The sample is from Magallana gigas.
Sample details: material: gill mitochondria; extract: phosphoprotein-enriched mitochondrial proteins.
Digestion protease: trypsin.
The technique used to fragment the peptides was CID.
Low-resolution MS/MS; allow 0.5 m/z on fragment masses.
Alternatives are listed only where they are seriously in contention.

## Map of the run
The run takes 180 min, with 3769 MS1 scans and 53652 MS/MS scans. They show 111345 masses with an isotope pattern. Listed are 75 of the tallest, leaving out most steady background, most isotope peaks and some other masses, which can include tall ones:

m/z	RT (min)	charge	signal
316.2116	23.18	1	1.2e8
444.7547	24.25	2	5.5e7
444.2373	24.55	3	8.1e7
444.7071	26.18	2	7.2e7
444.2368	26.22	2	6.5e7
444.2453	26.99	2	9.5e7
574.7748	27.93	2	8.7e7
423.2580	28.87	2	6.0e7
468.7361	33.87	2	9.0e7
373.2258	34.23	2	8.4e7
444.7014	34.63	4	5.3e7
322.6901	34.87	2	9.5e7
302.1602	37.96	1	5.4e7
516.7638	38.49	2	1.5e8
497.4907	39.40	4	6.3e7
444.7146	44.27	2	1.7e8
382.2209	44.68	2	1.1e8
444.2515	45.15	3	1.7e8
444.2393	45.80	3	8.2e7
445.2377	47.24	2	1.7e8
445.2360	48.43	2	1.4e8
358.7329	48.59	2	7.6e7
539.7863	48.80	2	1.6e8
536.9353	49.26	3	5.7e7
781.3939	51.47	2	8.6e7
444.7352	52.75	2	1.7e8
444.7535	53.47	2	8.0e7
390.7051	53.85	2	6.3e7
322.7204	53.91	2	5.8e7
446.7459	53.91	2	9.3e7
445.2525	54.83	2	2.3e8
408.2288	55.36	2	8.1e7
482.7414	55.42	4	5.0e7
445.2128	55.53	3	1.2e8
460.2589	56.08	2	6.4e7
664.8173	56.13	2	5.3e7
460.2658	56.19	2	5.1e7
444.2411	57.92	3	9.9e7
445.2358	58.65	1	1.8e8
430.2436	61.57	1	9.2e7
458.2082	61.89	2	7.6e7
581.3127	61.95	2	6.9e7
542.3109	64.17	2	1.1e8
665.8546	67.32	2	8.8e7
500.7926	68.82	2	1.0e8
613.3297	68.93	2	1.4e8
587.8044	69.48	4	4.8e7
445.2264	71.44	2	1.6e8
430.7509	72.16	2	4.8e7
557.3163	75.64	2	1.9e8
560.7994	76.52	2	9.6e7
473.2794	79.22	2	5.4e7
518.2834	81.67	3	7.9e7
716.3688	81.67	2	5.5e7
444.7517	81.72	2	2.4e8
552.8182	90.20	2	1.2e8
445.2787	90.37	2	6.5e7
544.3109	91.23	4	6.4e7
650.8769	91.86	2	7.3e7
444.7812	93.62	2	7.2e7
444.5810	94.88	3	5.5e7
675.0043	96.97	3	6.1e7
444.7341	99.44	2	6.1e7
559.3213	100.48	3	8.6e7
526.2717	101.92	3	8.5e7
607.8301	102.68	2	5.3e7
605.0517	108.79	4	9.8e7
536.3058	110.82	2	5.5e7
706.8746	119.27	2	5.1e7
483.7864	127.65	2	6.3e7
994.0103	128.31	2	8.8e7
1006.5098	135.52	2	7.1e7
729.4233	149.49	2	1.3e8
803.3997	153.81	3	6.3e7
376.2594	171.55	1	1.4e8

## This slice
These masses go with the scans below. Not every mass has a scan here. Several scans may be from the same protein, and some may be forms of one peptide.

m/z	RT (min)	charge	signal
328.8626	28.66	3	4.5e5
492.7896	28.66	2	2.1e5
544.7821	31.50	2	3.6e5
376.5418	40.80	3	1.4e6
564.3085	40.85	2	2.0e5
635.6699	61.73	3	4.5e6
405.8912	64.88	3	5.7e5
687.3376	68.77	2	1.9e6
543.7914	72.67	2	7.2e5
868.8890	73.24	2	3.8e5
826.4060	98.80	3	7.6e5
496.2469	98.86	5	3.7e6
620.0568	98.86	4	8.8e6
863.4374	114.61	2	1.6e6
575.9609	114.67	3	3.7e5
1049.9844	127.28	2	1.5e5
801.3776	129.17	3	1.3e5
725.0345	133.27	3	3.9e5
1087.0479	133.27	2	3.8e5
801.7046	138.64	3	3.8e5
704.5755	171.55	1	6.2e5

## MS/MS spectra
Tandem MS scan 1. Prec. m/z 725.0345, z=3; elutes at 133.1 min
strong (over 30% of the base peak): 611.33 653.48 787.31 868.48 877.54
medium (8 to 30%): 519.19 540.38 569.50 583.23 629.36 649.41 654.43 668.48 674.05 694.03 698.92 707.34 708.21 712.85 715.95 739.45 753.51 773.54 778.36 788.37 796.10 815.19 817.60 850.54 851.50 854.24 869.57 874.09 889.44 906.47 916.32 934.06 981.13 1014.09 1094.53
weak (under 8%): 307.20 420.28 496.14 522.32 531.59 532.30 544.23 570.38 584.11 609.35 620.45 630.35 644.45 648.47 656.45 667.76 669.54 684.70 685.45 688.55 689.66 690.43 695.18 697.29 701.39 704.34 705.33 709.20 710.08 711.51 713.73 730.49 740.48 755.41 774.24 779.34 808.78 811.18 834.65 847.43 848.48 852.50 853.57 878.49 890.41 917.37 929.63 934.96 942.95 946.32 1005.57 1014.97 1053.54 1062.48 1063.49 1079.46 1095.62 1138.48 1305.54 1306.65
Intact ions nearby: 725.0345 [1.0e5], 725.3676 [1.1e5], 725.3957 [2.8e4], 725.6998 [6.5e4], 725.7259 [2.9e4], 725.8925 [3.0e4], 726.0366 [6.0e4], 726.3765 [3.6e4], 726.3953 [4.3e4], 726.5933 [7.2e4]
Ranking:
#1 VLTILQAEPEYEGFYIC[Carbamidomethyl]K: 99%
Fragment annotation:
307.20	y(2)
420.28	y(3)
583.23	y(4)
787.31	y(6)
916.32	y(7)
1079.46	y(8)
1305.54	y(10)
653.48	y(10)^2
753.51	y(12)^2
817.60	y(13)^2
874.09	y(14)^2
981.13	y(16)^2
668.48	b(6)
739.45	b(7)
868.48	b(8)
1094.53	b(10)
629.36	b(11)^2
694.03	b(12)^2
796.10	b(14)^2
877.54	b(15)^2
934.06	b(16)^2
1014.09	b(17)^2
522.32	b(5)-H2O
850.54	b(8)-H2O
540.38	b(5) or y(8)^2
584.11	y(4) 13C
669.54	b(6) 13C
740.48	b(7) 13C
788.37	y(6) 13C
851.50	b(8)-H2O 13C
869.57	b(8) 13C
917.37	y(7) 13C
1095.62	b(10) 13C
1306.65	y(10) 13C

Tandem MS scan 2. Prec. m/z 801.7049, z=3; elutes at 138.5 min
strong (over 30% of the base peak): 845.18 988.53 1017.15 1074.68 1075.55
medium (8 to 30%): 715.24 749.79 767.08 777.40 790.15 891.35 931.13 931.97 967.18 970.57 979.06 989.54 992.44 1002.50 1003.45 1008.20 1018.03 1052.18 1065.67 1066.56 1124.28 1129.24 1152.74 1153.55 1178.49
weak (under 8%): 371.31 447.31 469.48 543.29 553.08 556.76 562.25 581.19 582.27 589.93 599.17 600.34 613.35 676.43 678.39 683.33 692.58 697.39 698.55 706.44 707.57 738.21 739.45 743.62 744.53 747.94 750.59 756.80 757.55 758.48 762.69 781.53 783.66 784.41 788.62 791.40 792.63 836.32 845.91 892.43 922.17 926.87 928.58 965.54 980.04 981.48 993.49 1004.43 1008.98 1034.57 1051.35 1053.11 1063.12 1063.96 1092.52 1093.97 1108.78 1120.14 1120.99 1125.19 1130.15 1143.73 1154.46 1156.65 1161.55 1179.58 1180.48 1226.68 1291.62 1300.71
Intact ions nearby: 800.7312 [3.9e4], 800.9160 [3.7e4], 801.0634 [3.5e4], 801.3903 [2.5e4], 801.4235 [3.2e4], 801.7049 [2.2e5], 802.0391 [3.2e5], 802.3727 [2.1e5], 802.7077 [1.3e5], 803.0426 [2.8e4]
Ranking:
#1 VGVDGN[Deamidated]GDLHFLWTNTNDWNK: 98%
Fragment annotation:
447.31	y(3)
562.25	y(4)
676.43	y(5)
777.40	y(6)
891.35	y(7)
992.44	y(8)
1178.49	y(9)
1291.62	y(10)
845.18	y(13)^2
931.13	y(15)^2
988.53	y(16)^2
1017.15	y(17)^2
1074.68	y(18)^2
1124.28	y(19)^2
749.79	y(19)^3
1152.74	y(20)^2
371.31	b(4)
543.29	b(6)
600.34	b(7)
715.24	b(8)
965.54	b(10)
979.06	b(18)^2
1129.24	b(20)^2
1065.67	y(18)-H2O^2
892.43	y(7) 13C
993.49	y(8) 13C
1179.58	y(9) 13C

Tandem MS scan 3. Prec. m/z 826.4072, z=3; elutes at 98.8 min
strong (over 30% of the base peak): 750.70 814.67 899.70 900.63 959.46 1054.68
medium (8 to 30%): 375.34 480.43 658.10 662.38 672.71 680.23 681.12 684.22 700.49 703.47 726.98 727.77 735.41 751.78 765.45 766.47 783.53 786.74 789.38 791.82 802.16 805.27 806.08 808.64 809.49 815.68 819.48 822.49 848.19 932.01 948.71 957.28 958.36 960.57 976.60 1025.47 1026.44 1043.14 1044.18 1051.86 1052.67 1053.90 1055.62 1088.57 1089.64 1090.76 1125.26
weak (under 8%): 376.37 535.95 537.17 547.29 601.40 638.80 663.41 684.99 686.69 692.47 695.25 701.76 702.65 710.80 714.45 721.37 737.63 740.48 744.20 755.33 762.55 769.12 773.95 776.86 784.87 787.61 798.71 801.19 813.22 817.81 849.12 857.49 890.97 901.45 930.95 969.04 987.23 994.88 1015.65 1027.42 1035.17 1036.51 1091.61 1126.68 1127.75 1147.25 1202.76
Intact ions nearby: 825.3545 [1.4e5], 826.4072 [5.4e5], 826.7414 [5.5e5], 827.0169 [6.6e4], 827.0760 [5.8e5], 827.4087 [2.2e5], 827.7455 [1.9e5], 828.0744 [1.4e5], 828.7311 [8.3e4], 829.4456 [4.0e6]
Ranking:
#1 EVAAGHDPEKELLEHGFQDLSR: 99%
Fragment annotation:
375.34	y(3)
765.45	y(6)
822.49	y(7)
959.46	y(8)
480.43	y(8)^2
1088.57	y(9)
658.10	y(11)^2
786.74	y(13)^2
899.70	y(15)^2
957.28	y(16)^2
1025.47	y(17)^2
684.22	y(17)^3
1089.64	y(19)^2
726.98	y(19)^3
1125.26	y(20)^2
750.70	y(20)^3
680.23	b(7)
1051.86	b(19)^2
662.38	b(7)-H2O
1043.14	b(19)-H2O^2
376.37	y(3) 13C
663.41	b(7)-H2O 13C
681.12	b(7) 13C
766.47	y(6) 13C
960.57	y(8) 13C

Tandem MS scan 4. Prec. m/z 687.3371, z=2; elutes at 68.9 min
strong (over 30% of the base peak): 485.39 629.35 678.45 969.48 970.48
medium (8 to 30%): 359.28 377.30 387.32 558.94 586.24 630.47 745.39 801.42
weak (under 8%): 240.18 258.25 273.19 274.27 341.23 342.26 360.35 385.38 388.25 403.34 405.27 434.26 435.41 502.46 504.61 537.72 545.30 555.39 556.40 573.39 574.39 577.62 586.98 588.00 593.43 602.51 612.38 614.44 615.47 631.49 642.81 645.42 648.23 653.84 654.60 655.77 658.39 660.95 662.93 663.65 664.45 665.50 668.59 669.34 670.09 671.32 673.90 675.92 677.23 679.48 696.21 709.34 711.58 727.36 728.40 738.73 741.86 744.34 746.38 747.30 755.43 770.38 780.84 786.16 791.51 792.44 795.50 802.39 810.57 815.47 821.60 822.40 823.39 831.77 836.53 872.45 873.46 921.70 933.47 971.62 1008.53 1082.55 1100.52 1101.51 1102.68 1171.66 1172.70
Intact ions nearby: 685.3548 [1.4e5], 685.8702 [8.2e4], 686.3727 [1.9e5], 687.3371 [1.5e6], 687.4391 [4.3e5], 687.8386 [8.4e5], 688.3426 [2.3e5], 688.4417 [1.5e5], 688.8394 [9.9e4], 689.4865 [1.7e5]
Ranking:
#1 LGSFPAGDPEEVR: 99%
Fragment annotation:
274.27	y(2)
629.35	y(5)
744.34	y(6)
801.42	y(7)
872.45	y(8)
969.48	y(9)
485.39	y(9)^2
558.94	y(10)^2
258.25	b(3)
405.27	b(4)
573.39	b(6)
745.39	b(8)
1100.52	b(11)
240.18	b(3)-H2O
387.32	b(4)-H2O
555.39	b(6)-H2O
377.30	a(4)
678.45	p-H2O^2
556.40	b(6)-H2O 13C
574.39	b(6) 13C
630.47	y(5) 13C
746.38	b(8) 13C
802.39	y(7) 13C
873.46	y(8) 13C
970.48	y(9) 13C
1101.51	b(11) 13C

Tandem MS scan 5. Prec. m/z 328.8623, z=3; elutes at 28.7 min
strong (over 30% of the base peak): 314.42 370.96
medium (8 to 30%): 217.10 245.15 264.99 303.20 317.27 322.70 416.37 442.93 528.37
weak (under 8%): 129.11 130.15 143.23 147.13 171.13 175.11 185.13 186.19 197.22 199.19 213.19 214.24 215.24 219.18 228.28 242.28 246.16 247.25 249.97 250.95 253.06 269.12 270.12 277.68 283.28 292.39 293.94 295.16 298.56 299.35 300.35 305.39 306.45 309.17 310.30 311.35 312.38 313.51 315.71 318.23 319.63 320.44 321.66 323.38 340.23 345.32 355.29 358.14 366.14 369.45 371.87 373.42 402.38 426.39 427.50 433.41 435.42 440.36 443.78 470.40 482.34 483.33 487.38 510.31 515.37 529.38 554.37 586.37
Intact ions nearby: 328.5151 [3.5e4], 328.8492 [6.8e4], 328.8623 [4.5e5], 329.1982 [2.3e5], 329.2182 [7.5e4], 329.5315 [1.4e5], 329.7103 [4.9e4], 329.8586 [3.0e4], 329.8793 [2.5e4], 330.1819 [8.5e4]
Ranking:
#1 DEIVPVGKK: 99%
Fragment annotation:
147.13	y(1)
528.37	y(5)
264.99	y(5)^2
314.42	y(6)^2
370.96	y(7)^2
245.15	b(2)
358.14	b(3)
217.10	a(2)

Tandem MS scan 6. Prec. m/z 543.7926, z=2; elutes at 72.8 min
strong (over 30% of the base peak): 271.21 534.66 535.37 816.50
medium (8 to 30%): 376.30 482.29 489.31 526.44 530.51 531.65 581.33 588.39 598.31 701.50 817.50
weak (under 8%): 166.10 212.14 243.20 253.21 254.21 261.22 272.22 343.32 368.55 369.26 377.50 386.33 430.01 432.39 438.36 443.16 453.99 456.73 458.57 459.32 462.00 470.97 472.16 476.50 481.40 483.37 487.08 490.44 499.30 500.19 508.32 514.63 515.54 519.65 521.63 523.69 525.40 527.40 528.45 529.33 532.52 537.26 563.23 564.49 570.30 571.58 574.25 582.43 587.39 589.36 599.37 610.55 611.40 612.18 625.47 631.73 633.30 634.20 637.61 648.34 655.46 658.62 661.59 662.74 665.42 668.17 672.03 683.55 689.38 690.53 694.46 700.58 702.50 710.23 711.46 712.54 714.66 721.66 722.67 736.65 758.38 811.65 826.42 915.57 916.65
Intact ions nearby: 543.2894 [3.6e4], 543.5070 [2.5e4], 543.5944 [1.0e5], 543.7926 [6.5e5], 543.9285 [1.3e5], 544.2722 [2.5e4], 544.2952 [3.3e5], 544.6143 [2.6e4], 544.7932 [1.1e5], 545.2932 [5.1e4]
Ranking:
#1 NGVDLVIDGGK: 99%
Fragment annotation:
261.22	y(3)
376.30	y(4)
489.31	y(5)
588.39	y(6)
701.50	y(7)
816.50	y(8)
915.57	y(9)
271.21	b(3)
499.30	b(5)
598.31	b(6)
711.46	b(7)
826.42	b(8)
253.21	b(3)-H2O
254.21	b(3)-NH3
369.26	b(4)-NH3
482.29	b(5)-NH3
581.33	b(6)-NH3
694.46	b(7)-NH3
534.66	p-H2O^2
483.37	b(5)-NH3 13C
490.44	y(5) 13C
582.43	b(6)-NH3 13C
589.36	y(6) 13C
599.37	b(6) 13C
702.50	y(7) 13C
712.54	b(7) 13C
817.50	y(8) 13C
916.65	y(9) 13C

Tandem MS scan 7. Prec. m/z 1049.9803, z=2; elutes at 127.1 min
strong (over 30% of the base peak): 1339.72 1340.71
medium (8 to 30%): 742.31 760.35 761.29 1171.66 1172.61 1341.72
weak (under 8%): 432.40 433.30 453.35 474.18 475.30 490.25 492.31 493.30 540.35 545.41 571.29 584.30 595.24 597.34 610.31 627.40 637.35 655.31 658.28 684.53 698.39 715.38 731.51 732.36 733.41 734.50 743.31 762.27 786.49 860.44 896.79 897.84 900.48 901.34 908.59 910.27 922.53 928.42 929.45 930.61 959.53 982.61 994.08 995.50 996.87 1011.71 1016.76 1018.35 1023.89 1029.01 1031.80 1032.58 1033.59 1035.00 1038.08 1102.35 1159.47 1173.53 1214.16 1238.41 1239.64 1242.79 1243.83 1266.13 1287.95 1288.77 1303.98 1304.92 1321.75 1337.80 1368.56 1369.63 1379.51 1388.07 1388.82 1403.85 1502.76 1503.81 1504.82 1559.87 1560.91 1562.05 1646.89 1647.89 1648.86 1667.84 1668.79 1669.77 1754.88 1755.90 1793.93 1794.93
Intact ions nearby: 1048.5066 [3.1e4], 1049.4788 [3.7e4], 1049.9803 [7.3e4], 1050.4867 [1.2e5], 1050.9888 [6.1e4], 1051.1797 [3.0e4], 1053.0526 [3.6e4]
Ranking:
#1 C[Propionamide]MFSGYPAPDVEWISPTK: 75%
Fragment annotation:
432.40	y(4)
731.51	y(6)
860.44	y(7)
1171.66	y(10)
1242.79	y(11)
1339.72	y(12)
1502.76	y(13)
1559.87	y(14)
1646.89	y(15)
453.35	b(3)
760.35	b(6)
928.42	b(8)
1667.84	b(14)
1754.88	b(15)
742.31	b(6)-H2O
732.36	a(6)
433.30	y(4) 13C
743.31	b(6)-H2O 13C
761.29	b(6) 13C
929.45	b(8) 13C
1172.61	y(10) 13C
1243.83	y(11) 13C
1340.71	y(12) 13C
1503.81	y(13) 13C
1560.91	y(14) 13C
1647.89	y(15) 13C
1668.79	b(14) 13C
1755.90	b(15) 13C

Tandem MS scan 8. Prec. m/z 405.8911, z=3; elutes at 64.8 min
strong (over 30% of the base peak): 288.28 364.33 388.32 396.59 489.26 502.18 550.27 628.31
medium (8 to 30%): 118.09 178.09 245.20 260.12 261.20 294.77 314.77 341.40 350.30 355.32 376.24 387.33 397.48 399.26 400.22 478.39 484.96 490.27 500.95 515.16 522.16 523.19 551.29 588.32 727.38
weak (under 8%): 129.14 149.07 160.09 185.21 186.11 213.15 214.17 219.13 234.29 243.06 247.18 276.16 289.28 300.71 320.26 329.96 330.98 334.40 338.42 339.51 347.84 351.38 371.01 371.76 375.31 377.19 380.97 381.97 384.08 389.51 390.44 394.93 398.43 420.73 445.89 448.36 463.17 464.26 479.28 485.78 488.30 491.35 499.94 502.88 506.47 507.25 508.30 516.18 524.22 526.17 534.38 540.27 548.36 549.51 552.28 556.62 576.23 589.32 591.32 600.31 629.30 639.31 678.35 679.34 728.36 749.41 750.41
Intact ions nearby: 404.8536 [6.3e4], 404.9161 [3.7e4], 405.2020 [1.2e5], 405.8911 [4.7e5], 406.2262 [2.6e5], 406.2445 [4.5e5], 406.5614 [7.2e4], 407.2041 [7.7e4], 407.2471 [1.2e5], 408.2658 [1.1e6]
Compared with scan 6, the neutral mass is about 129.08 Da heavier. The peaks in common include scan 6's y(3), y(4), y(5) and y(6). Moved by the same mass: scan 6's b(3) to 400.22 (b(4) here), b(5) to 628.31 (b(6) here), b(6) to 727.38 (b(7) here).
Ranking:
#1 KN[Deamidated]GVDLVIDGGK: 95%
Fragment annotation:
261.20	y(3)
376.24	y(4)
489.26	y(5)
245.20	y(5)^2
588.32	y(6)
294.77	y(6)^2
400.22	b(4)
515.16	b(5)
628.31	b(6)
314.77	b(6)^2
727.38	b(7)
364.33	b(7)^2
478.39	b(9)^2
355.32	b(7)-H2O^2
377.19	y(4) 13C
490.27	y(5) 13C
516.18	b(5) 13C
589.32	y(6) 13C
629.30	b(6) 13C
728.36	b(7) 13C

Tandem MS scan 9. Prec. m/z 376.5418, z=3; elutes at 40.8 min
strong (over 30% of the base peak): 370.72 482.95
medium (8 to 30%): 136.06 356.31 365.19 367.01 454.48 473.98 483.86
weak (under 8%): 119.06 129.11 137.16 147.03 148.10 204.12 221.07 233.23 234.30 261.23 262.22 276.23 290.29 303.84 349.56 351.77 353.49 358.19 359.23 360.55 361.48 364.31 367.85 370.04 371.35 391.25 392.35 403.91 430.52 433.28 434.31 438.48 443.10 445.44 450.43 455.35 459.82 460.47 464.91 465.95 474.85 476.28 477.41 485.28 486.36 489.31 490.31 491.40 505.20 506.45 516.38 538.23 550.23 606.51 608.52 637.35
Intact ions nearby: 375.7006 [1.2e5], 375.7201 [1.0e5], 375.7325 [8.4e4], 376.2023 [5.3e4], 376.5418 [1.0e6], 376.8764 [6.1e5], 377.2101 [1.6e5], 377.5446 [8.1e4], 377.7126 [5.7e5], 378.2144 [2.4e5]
Ranking:
#1 YGTSLSKPFK: 95%
#2 YGTSISKPFK: 5%
Mass alone cannot separate the I and L versions.
Fragment annotation for the first candidate:
147.03	y(1)
391.25	y(3)
606.51	y(5)
403.91	y(7)^2
454.48	y(8)^2
482.95	y(9)^2
221.07	b(2)
473.98	y(9)-H2O^2
370.72	p-H2O^3
136.06	immonium Y
392.35	y(3) 13C

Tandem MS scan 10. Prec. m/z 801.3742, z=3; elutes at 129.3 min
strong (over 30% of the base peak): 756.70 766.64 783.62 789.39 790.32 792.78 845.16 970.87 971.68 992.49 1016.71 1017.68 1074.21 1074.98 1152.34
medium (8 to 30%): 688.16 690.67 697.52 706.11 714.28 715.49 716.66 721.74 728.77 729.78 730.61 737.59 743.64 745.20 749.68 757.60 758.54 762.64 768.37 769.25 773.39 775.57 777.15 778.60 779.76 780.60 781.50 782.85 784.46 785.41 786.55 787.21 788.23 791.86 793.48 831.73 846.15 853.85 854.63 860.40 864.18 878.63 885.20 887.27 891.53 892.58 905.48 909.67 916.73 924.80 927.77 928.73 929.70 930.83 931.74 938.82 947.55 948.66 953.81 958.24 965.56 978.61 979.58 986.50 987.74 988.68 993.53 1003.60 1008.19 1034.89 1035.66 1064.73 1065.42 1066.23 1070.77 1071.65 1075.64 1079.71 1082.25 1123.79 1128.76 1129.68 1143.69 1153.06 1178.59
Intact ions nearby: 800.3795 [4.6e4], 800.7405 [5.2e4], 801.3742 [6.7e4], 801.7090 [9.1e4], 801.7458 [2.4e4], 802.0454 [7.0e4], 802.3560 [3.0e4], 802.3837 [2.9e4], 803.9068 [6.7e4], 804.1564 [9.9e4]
Compared with scan 2, this peptide measures about 0.99 Da lighter. The peaks in common include that scan's b(18)^2, y(7), y(8), y(9), y(13)^2, y(17)^2, y(18)^2 and y(20)^2.
Ranking:
#1 VGVDGNGDLHFLWTNTNDWNK: 99%
Fragment annotation:
891.53	y(7)
992.49	y(8)
1178.59	y(9)
845.16	y(13)^2
1016.71	y(17)^2
1074.21	y(18)^2
1152.34	y(20)^2
714.28	b(8)
756.70	b(14)^2
978.61	b(18)^2
1071.65	b(19)^2
993.53	y(8) 13C

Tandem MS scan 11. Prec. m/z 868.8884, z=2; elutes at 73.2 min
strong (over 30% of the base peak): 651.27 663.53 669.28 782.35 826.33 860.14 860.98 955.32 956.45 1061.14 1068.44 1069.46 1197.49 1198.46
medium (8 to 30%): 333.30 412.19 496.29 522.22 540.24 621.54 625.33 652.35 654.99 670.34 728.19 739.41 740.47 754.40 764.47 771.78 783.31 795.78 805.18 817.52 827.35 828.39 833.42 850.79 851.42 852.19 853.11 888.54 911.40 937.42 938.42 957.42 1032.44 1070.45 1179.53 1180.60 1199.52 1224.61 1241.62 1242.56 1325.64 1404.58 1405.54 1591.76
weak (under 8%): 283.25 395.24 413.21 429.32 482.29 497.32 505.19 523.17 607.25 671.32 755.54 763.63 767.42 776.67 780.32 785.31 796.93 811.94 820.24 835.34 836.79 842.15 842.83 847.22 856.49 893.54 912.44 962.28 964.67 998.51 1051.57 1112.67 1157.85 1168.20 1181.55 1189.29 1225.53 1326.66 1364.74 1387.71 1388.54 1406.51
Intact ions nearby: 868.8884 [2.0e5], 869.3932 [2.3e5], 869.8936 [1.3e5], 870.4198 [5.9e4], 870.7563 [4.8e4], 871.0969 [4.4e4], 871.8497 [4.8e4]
Ranking:
#1 [Gln->pyro-Glu]-QGNEKEIESNEYWK: 99%
Fragment annotation:
333.30	y(2)
496.29	y(3)
625.33	y(4)
739.41	y(5)
826.33	y(6)
955.32	y(7)
1068.44	y(8)
1197.49	y(9)
1325.64	y(10)
663.53	y(10)^2
412.19	b(4)
540.24	b(5)
669.28	b(6)
782.35	b(7)
911.40	b(8)
998.51	b(9)
1241.62	b(11)
1404.58	b(12)
795.78	b(13)^2
607.25	y(4)-H2O
937.42	y(7)-H2O
1179.53	y(9)-H2O
395.24	b(4)-NH3
522.22	b(5)-H2O
651.27	b(6)-H2O
893.54	b(8)-H2O
754.40	a(7)
860.14	p-H2O^2
413.21	b(4) 13C
497.32	y(3) 13C
652.35	b(6)-H2O 13C
670.34	b(6) 13C
783.31	b(7) 13C
827.35	y(6) 13C
912.44	b(8) 13C
956.45	y(7) 13C
1069.46	y(8) 13C
1180.60	y(9)-H2O 13C
1198.46	y(9) 13C
1242.56	b(11) 13C
1326.66	y(10) 13C
1405.54	b(12) 13C

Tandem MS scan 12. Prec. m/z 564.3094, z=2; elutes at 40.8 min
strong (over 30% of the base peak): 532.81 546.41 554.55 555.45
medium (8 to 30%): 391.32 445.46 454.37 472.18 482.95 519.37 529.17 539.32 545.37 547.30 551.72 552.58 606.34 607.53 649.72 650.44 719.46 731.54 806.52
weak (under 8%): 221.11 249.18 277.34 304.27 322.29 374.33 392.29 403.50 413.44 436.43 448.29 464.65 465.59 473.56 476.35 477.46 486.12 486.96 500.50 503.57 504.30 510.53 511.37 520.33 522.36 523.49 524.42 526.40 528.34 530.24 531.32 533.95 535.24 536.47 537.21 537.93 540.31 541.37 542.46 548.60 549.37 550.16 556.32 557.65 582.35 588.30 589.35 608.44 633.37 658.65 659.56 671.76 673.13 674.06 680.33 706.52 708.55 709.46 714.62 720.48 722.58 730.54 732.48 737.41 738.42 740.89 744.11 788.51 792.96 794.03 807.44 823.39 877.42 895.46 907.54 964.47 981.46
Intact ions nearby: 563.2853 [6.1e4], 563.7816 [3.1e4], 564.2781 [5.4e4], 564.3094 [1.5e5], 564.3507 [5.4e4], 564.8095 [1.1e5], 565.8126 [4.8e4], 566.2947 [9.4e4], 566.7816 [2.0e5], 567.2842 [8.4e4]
The same neutral mass as scan 9, in a different charge state and at about the same time. Shared peaks include that scan's b(2), y(3), y(5), y(8)^2 and y(9)^2.
Ranking:
#1 YGTSLSKPFK: 95%
#2 YGTSISKPFK: 5%
Mass alone cannot separate the I and L versions.
Fragment annotation for the first candidate:
391.32	y(3)
519.37	y(4)
606.34	y(5)
719.46	y(6)
806.52	y(7)
907.54	y(8)
454.37	y(8)^2
482.95	y(9)^2
221.11	b(2)
522.36	b(5)
737.41	b(7)
981.46	b(9)
589.35	y(5)-NH3
788.51	y(7)-H2O
445.46	y(8)-H2O^2
504.30	b(5)-H2O
555.45	p-H2O^2
807.44	y(7) 13C

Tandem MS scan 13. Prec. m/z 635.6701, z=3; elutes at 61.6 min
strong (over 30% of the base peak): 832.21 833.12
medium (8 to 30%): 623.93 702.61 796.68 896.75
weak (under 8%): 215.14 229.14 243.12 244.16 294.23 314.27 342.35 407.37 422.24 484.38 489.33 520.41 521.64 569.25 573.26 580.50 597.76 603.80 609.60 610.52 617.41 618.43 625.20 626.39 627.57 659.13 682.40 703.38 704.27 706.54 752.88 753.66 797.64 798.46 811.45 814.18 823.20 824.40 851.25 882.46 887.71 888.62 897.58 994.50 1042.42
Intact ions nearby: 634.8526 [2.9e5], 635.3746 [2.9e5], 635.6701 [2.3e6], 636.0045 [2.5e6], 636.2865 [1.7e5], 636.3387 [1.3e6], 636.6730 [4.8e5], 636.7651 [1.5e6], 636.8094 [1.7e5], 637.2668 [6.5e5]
Ranking:
#1 IEASTSVPEREPISVYK: 98%
Fragment annotation:
659.13	y(11)^2
702.61	y(12)^2
752.88	y(13)^2
796.68	y(14)^2
832.21	y(15)^2
896.75	y(16)^2
243.12	b(2)
314.27	b(3)
215.14	a(2)

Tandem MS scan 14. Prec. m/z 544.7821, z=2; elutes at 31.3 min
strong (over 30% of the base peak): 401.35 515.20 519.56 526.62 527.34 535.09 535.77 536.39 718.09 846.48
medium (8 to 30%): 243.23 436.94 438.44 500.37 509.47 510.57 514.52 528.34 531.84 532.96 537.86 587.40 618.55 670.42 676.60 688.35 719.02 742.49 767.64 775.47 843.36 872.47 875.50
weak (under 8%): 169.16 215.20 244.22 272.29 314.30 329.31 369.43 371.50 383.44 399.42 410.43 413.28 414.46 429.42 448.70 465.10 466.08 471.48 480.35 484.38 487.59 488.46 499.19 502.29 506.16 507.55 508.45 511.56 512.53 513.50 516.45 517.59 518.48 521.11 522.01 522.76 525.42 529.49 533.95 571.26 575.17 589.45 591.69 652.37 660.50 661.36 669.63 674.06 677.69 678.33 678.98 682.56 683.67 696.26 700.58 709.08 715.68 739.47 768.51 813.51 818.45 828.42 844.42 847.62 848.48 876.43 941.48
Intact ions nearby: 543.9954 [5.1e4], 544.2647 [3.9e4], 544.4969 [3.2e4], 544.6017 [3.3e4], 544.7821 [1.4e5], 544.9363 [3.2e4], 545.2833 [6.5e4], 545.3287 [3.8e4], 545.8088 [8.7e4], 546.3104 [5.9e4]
Ranking:
#1 IEASTSVPER: 99%
Fragment annotation:
500.37	y(4)
587.40	y(5)
775.47	y(7)
846.48	y(8)
243.23	b(2)
314.30	b(3)
502.29	b(5)
589.45	b(6)
484.38	b(5)-H2O
215.20	a(2)
401.35	y(3) or b(4)
670.42	b(7)-H2O or y(6)-H2O
688.35	y(6) or b(7)
535.77	p-H2O^2
847.62	y(8) 13C

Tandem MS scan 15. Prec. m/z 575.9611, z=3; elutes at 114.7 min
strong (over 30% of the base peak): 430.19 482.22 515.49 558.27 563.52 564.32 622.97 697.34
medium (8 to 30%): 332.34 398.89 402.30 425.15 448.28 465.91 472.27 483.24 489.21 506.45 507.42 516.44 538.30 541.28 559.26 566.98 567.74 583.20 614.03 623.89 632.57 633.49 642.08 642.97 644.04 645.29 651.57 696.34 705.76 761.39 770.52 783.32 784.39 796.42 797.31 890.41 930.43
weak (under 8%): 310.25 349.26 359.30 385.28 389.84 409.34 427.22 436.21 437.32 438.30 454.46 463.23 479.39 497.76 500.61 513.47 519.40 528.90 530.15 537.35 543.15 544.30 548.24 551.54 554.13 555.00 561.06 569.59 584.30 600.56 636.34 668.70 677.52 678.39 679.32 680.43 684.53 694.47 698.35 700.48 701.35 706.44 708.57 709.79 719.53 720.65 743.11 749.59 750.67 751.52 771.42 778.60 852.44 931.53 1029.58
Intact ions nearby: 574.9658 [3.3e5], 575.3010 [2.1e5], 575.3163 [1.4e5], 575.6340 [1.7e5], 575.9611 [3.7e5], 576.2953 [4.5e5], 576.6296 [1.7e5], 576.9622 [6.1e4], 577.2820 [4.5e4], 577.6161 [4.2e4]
Ranking:
#1 QVTDPGVVFSLTGDYK: 99%
Fragment annotation:
310.25	y(2)
425.15	y(3)
482.22	y(4)
583.20	y(5)
696.34	y(6)
783.32	y(7)
930.43	y(8)
465.91	y(8)^2
1029.58	y(9)
515.49	y(9)^2
642.08	y(12)^2
541.28	b(5)
697.34	b(7)
796.42	b(8)
398.89	b(8)^2
472.27	b(9)^2
622.97	b(12)^2
651.57	b(13)^2
427.22	b(4)-NH3
563.52	b(11)-H2O^2
614.03	b(12)-H2O^2
483.24	y(4) 13C
698.35	b(7) 13C
784.39	y(7) 13C
797.31	b(8) 13C
931.53	y(8) 13C

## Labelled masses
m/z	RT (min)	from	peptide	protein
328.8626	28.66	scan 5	DEIVPVGKK	Neural cell adhesion molecule L1 (K1PQF1)
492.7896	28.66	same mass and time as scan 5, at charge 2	DEIVPVGKK	Neural cell adhesion molecule L1 (K1PQF1)
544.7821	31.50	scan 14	IEASTSVPER	Neural cell adhesion molecule L1 (K1PQF1)
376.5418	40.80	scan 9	YGTSLSKPFK	Neural cell adhesion molecule L1 (K1PQF1)
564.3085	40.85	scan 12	YGTSLSKPFK	Neural cell adhesion molecule L1 (K1PQF1)
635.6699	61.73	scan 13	IEASTSVPEREPISVYK	Neural cell adhesion molecule L1 (K1PQF1)
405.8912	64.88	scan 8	KN[Deamidated]GVDLVIDGGK	Neural cell adhesion molecule L1 (K1PQF1)
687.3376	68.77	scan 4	LGSFPAGDPEEVR	Neural cell adhesion molecule L1 (K1PQF1)
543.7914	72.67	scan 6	NGVDLVIDGGK	Neural cell adhesion molecule L1 (K1PQF1)
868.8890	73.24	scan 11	[Gln->pyro-Glu]-QGNEKEIESNEYWK	Neural cell adhesion molecule L1 (K1PQF1)
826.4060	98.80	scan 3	EVAAGHDPEKELLEHGFQDLSR	Neural cell adhesion molecule L1 (K1PQF1)
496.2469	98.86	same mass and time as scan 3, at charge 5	EVAAGHDPEKELLEHGFQDLSR	Neural cell adhesion molecule L1 (K1PQF1)
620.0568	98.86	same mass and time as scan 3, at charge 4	EVAAGHDPEKELLEHGFQDLSR	Neural cell adhesion molecule L1 (K1PQF1)
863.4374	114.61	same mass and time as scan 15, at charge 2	QVTDPGVVFSLTGDYK	Neural cell adhesion molecule L1 (K1PQF1)
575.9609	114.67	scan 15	QVTDPGVVFSLTGDYK	Neural cell adhesion molecule L1 (K1PQF1)
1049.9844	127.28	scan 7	C[Propionamide]MFSGYPAPDVEWISPTK (uncertain)	Neural cell adhesion molecule L1 (K1PQF1), if the peptide is right
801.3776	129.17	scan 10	VGVDGNGDLHFLWTNTNDWNK	Neural cell adhesion molecule L1 (K1PQF1)
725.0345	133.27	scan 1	VLTILQAEPEYEGFYIC[Carbamidomethyl]K	Neural cell adhesion molecule L1 (K1PQF1)
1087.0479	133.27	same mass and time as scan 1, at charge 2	VLTILQAEPEYEGFYIC[Carbamidomethyl]K	Neural cell adhesion molecule L1 (K1PQF1)
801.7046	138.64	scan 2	VGVDGN[Deamidated]GDLHFLWTNTNDWNK	Neural cell adhesion molecule L1 (K1PQF1)
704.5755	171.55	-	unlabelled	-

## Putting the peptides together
- Scans 1, 2, 3, 4, 5, 6, 8, 9, 10, 11, 12, 13, 14 and 15: 12 peptides of Neural cell adhesion molecule L1 (CGI_10015921, K1PQF1, Magallana gigas). These scans cover residues 106-115, 121-133, 176-196, 221-237, 287-304, 334-342, 365-376, 465-478, 493-508 and 582-603 of its 668 residues. Scan 7 may belong here too.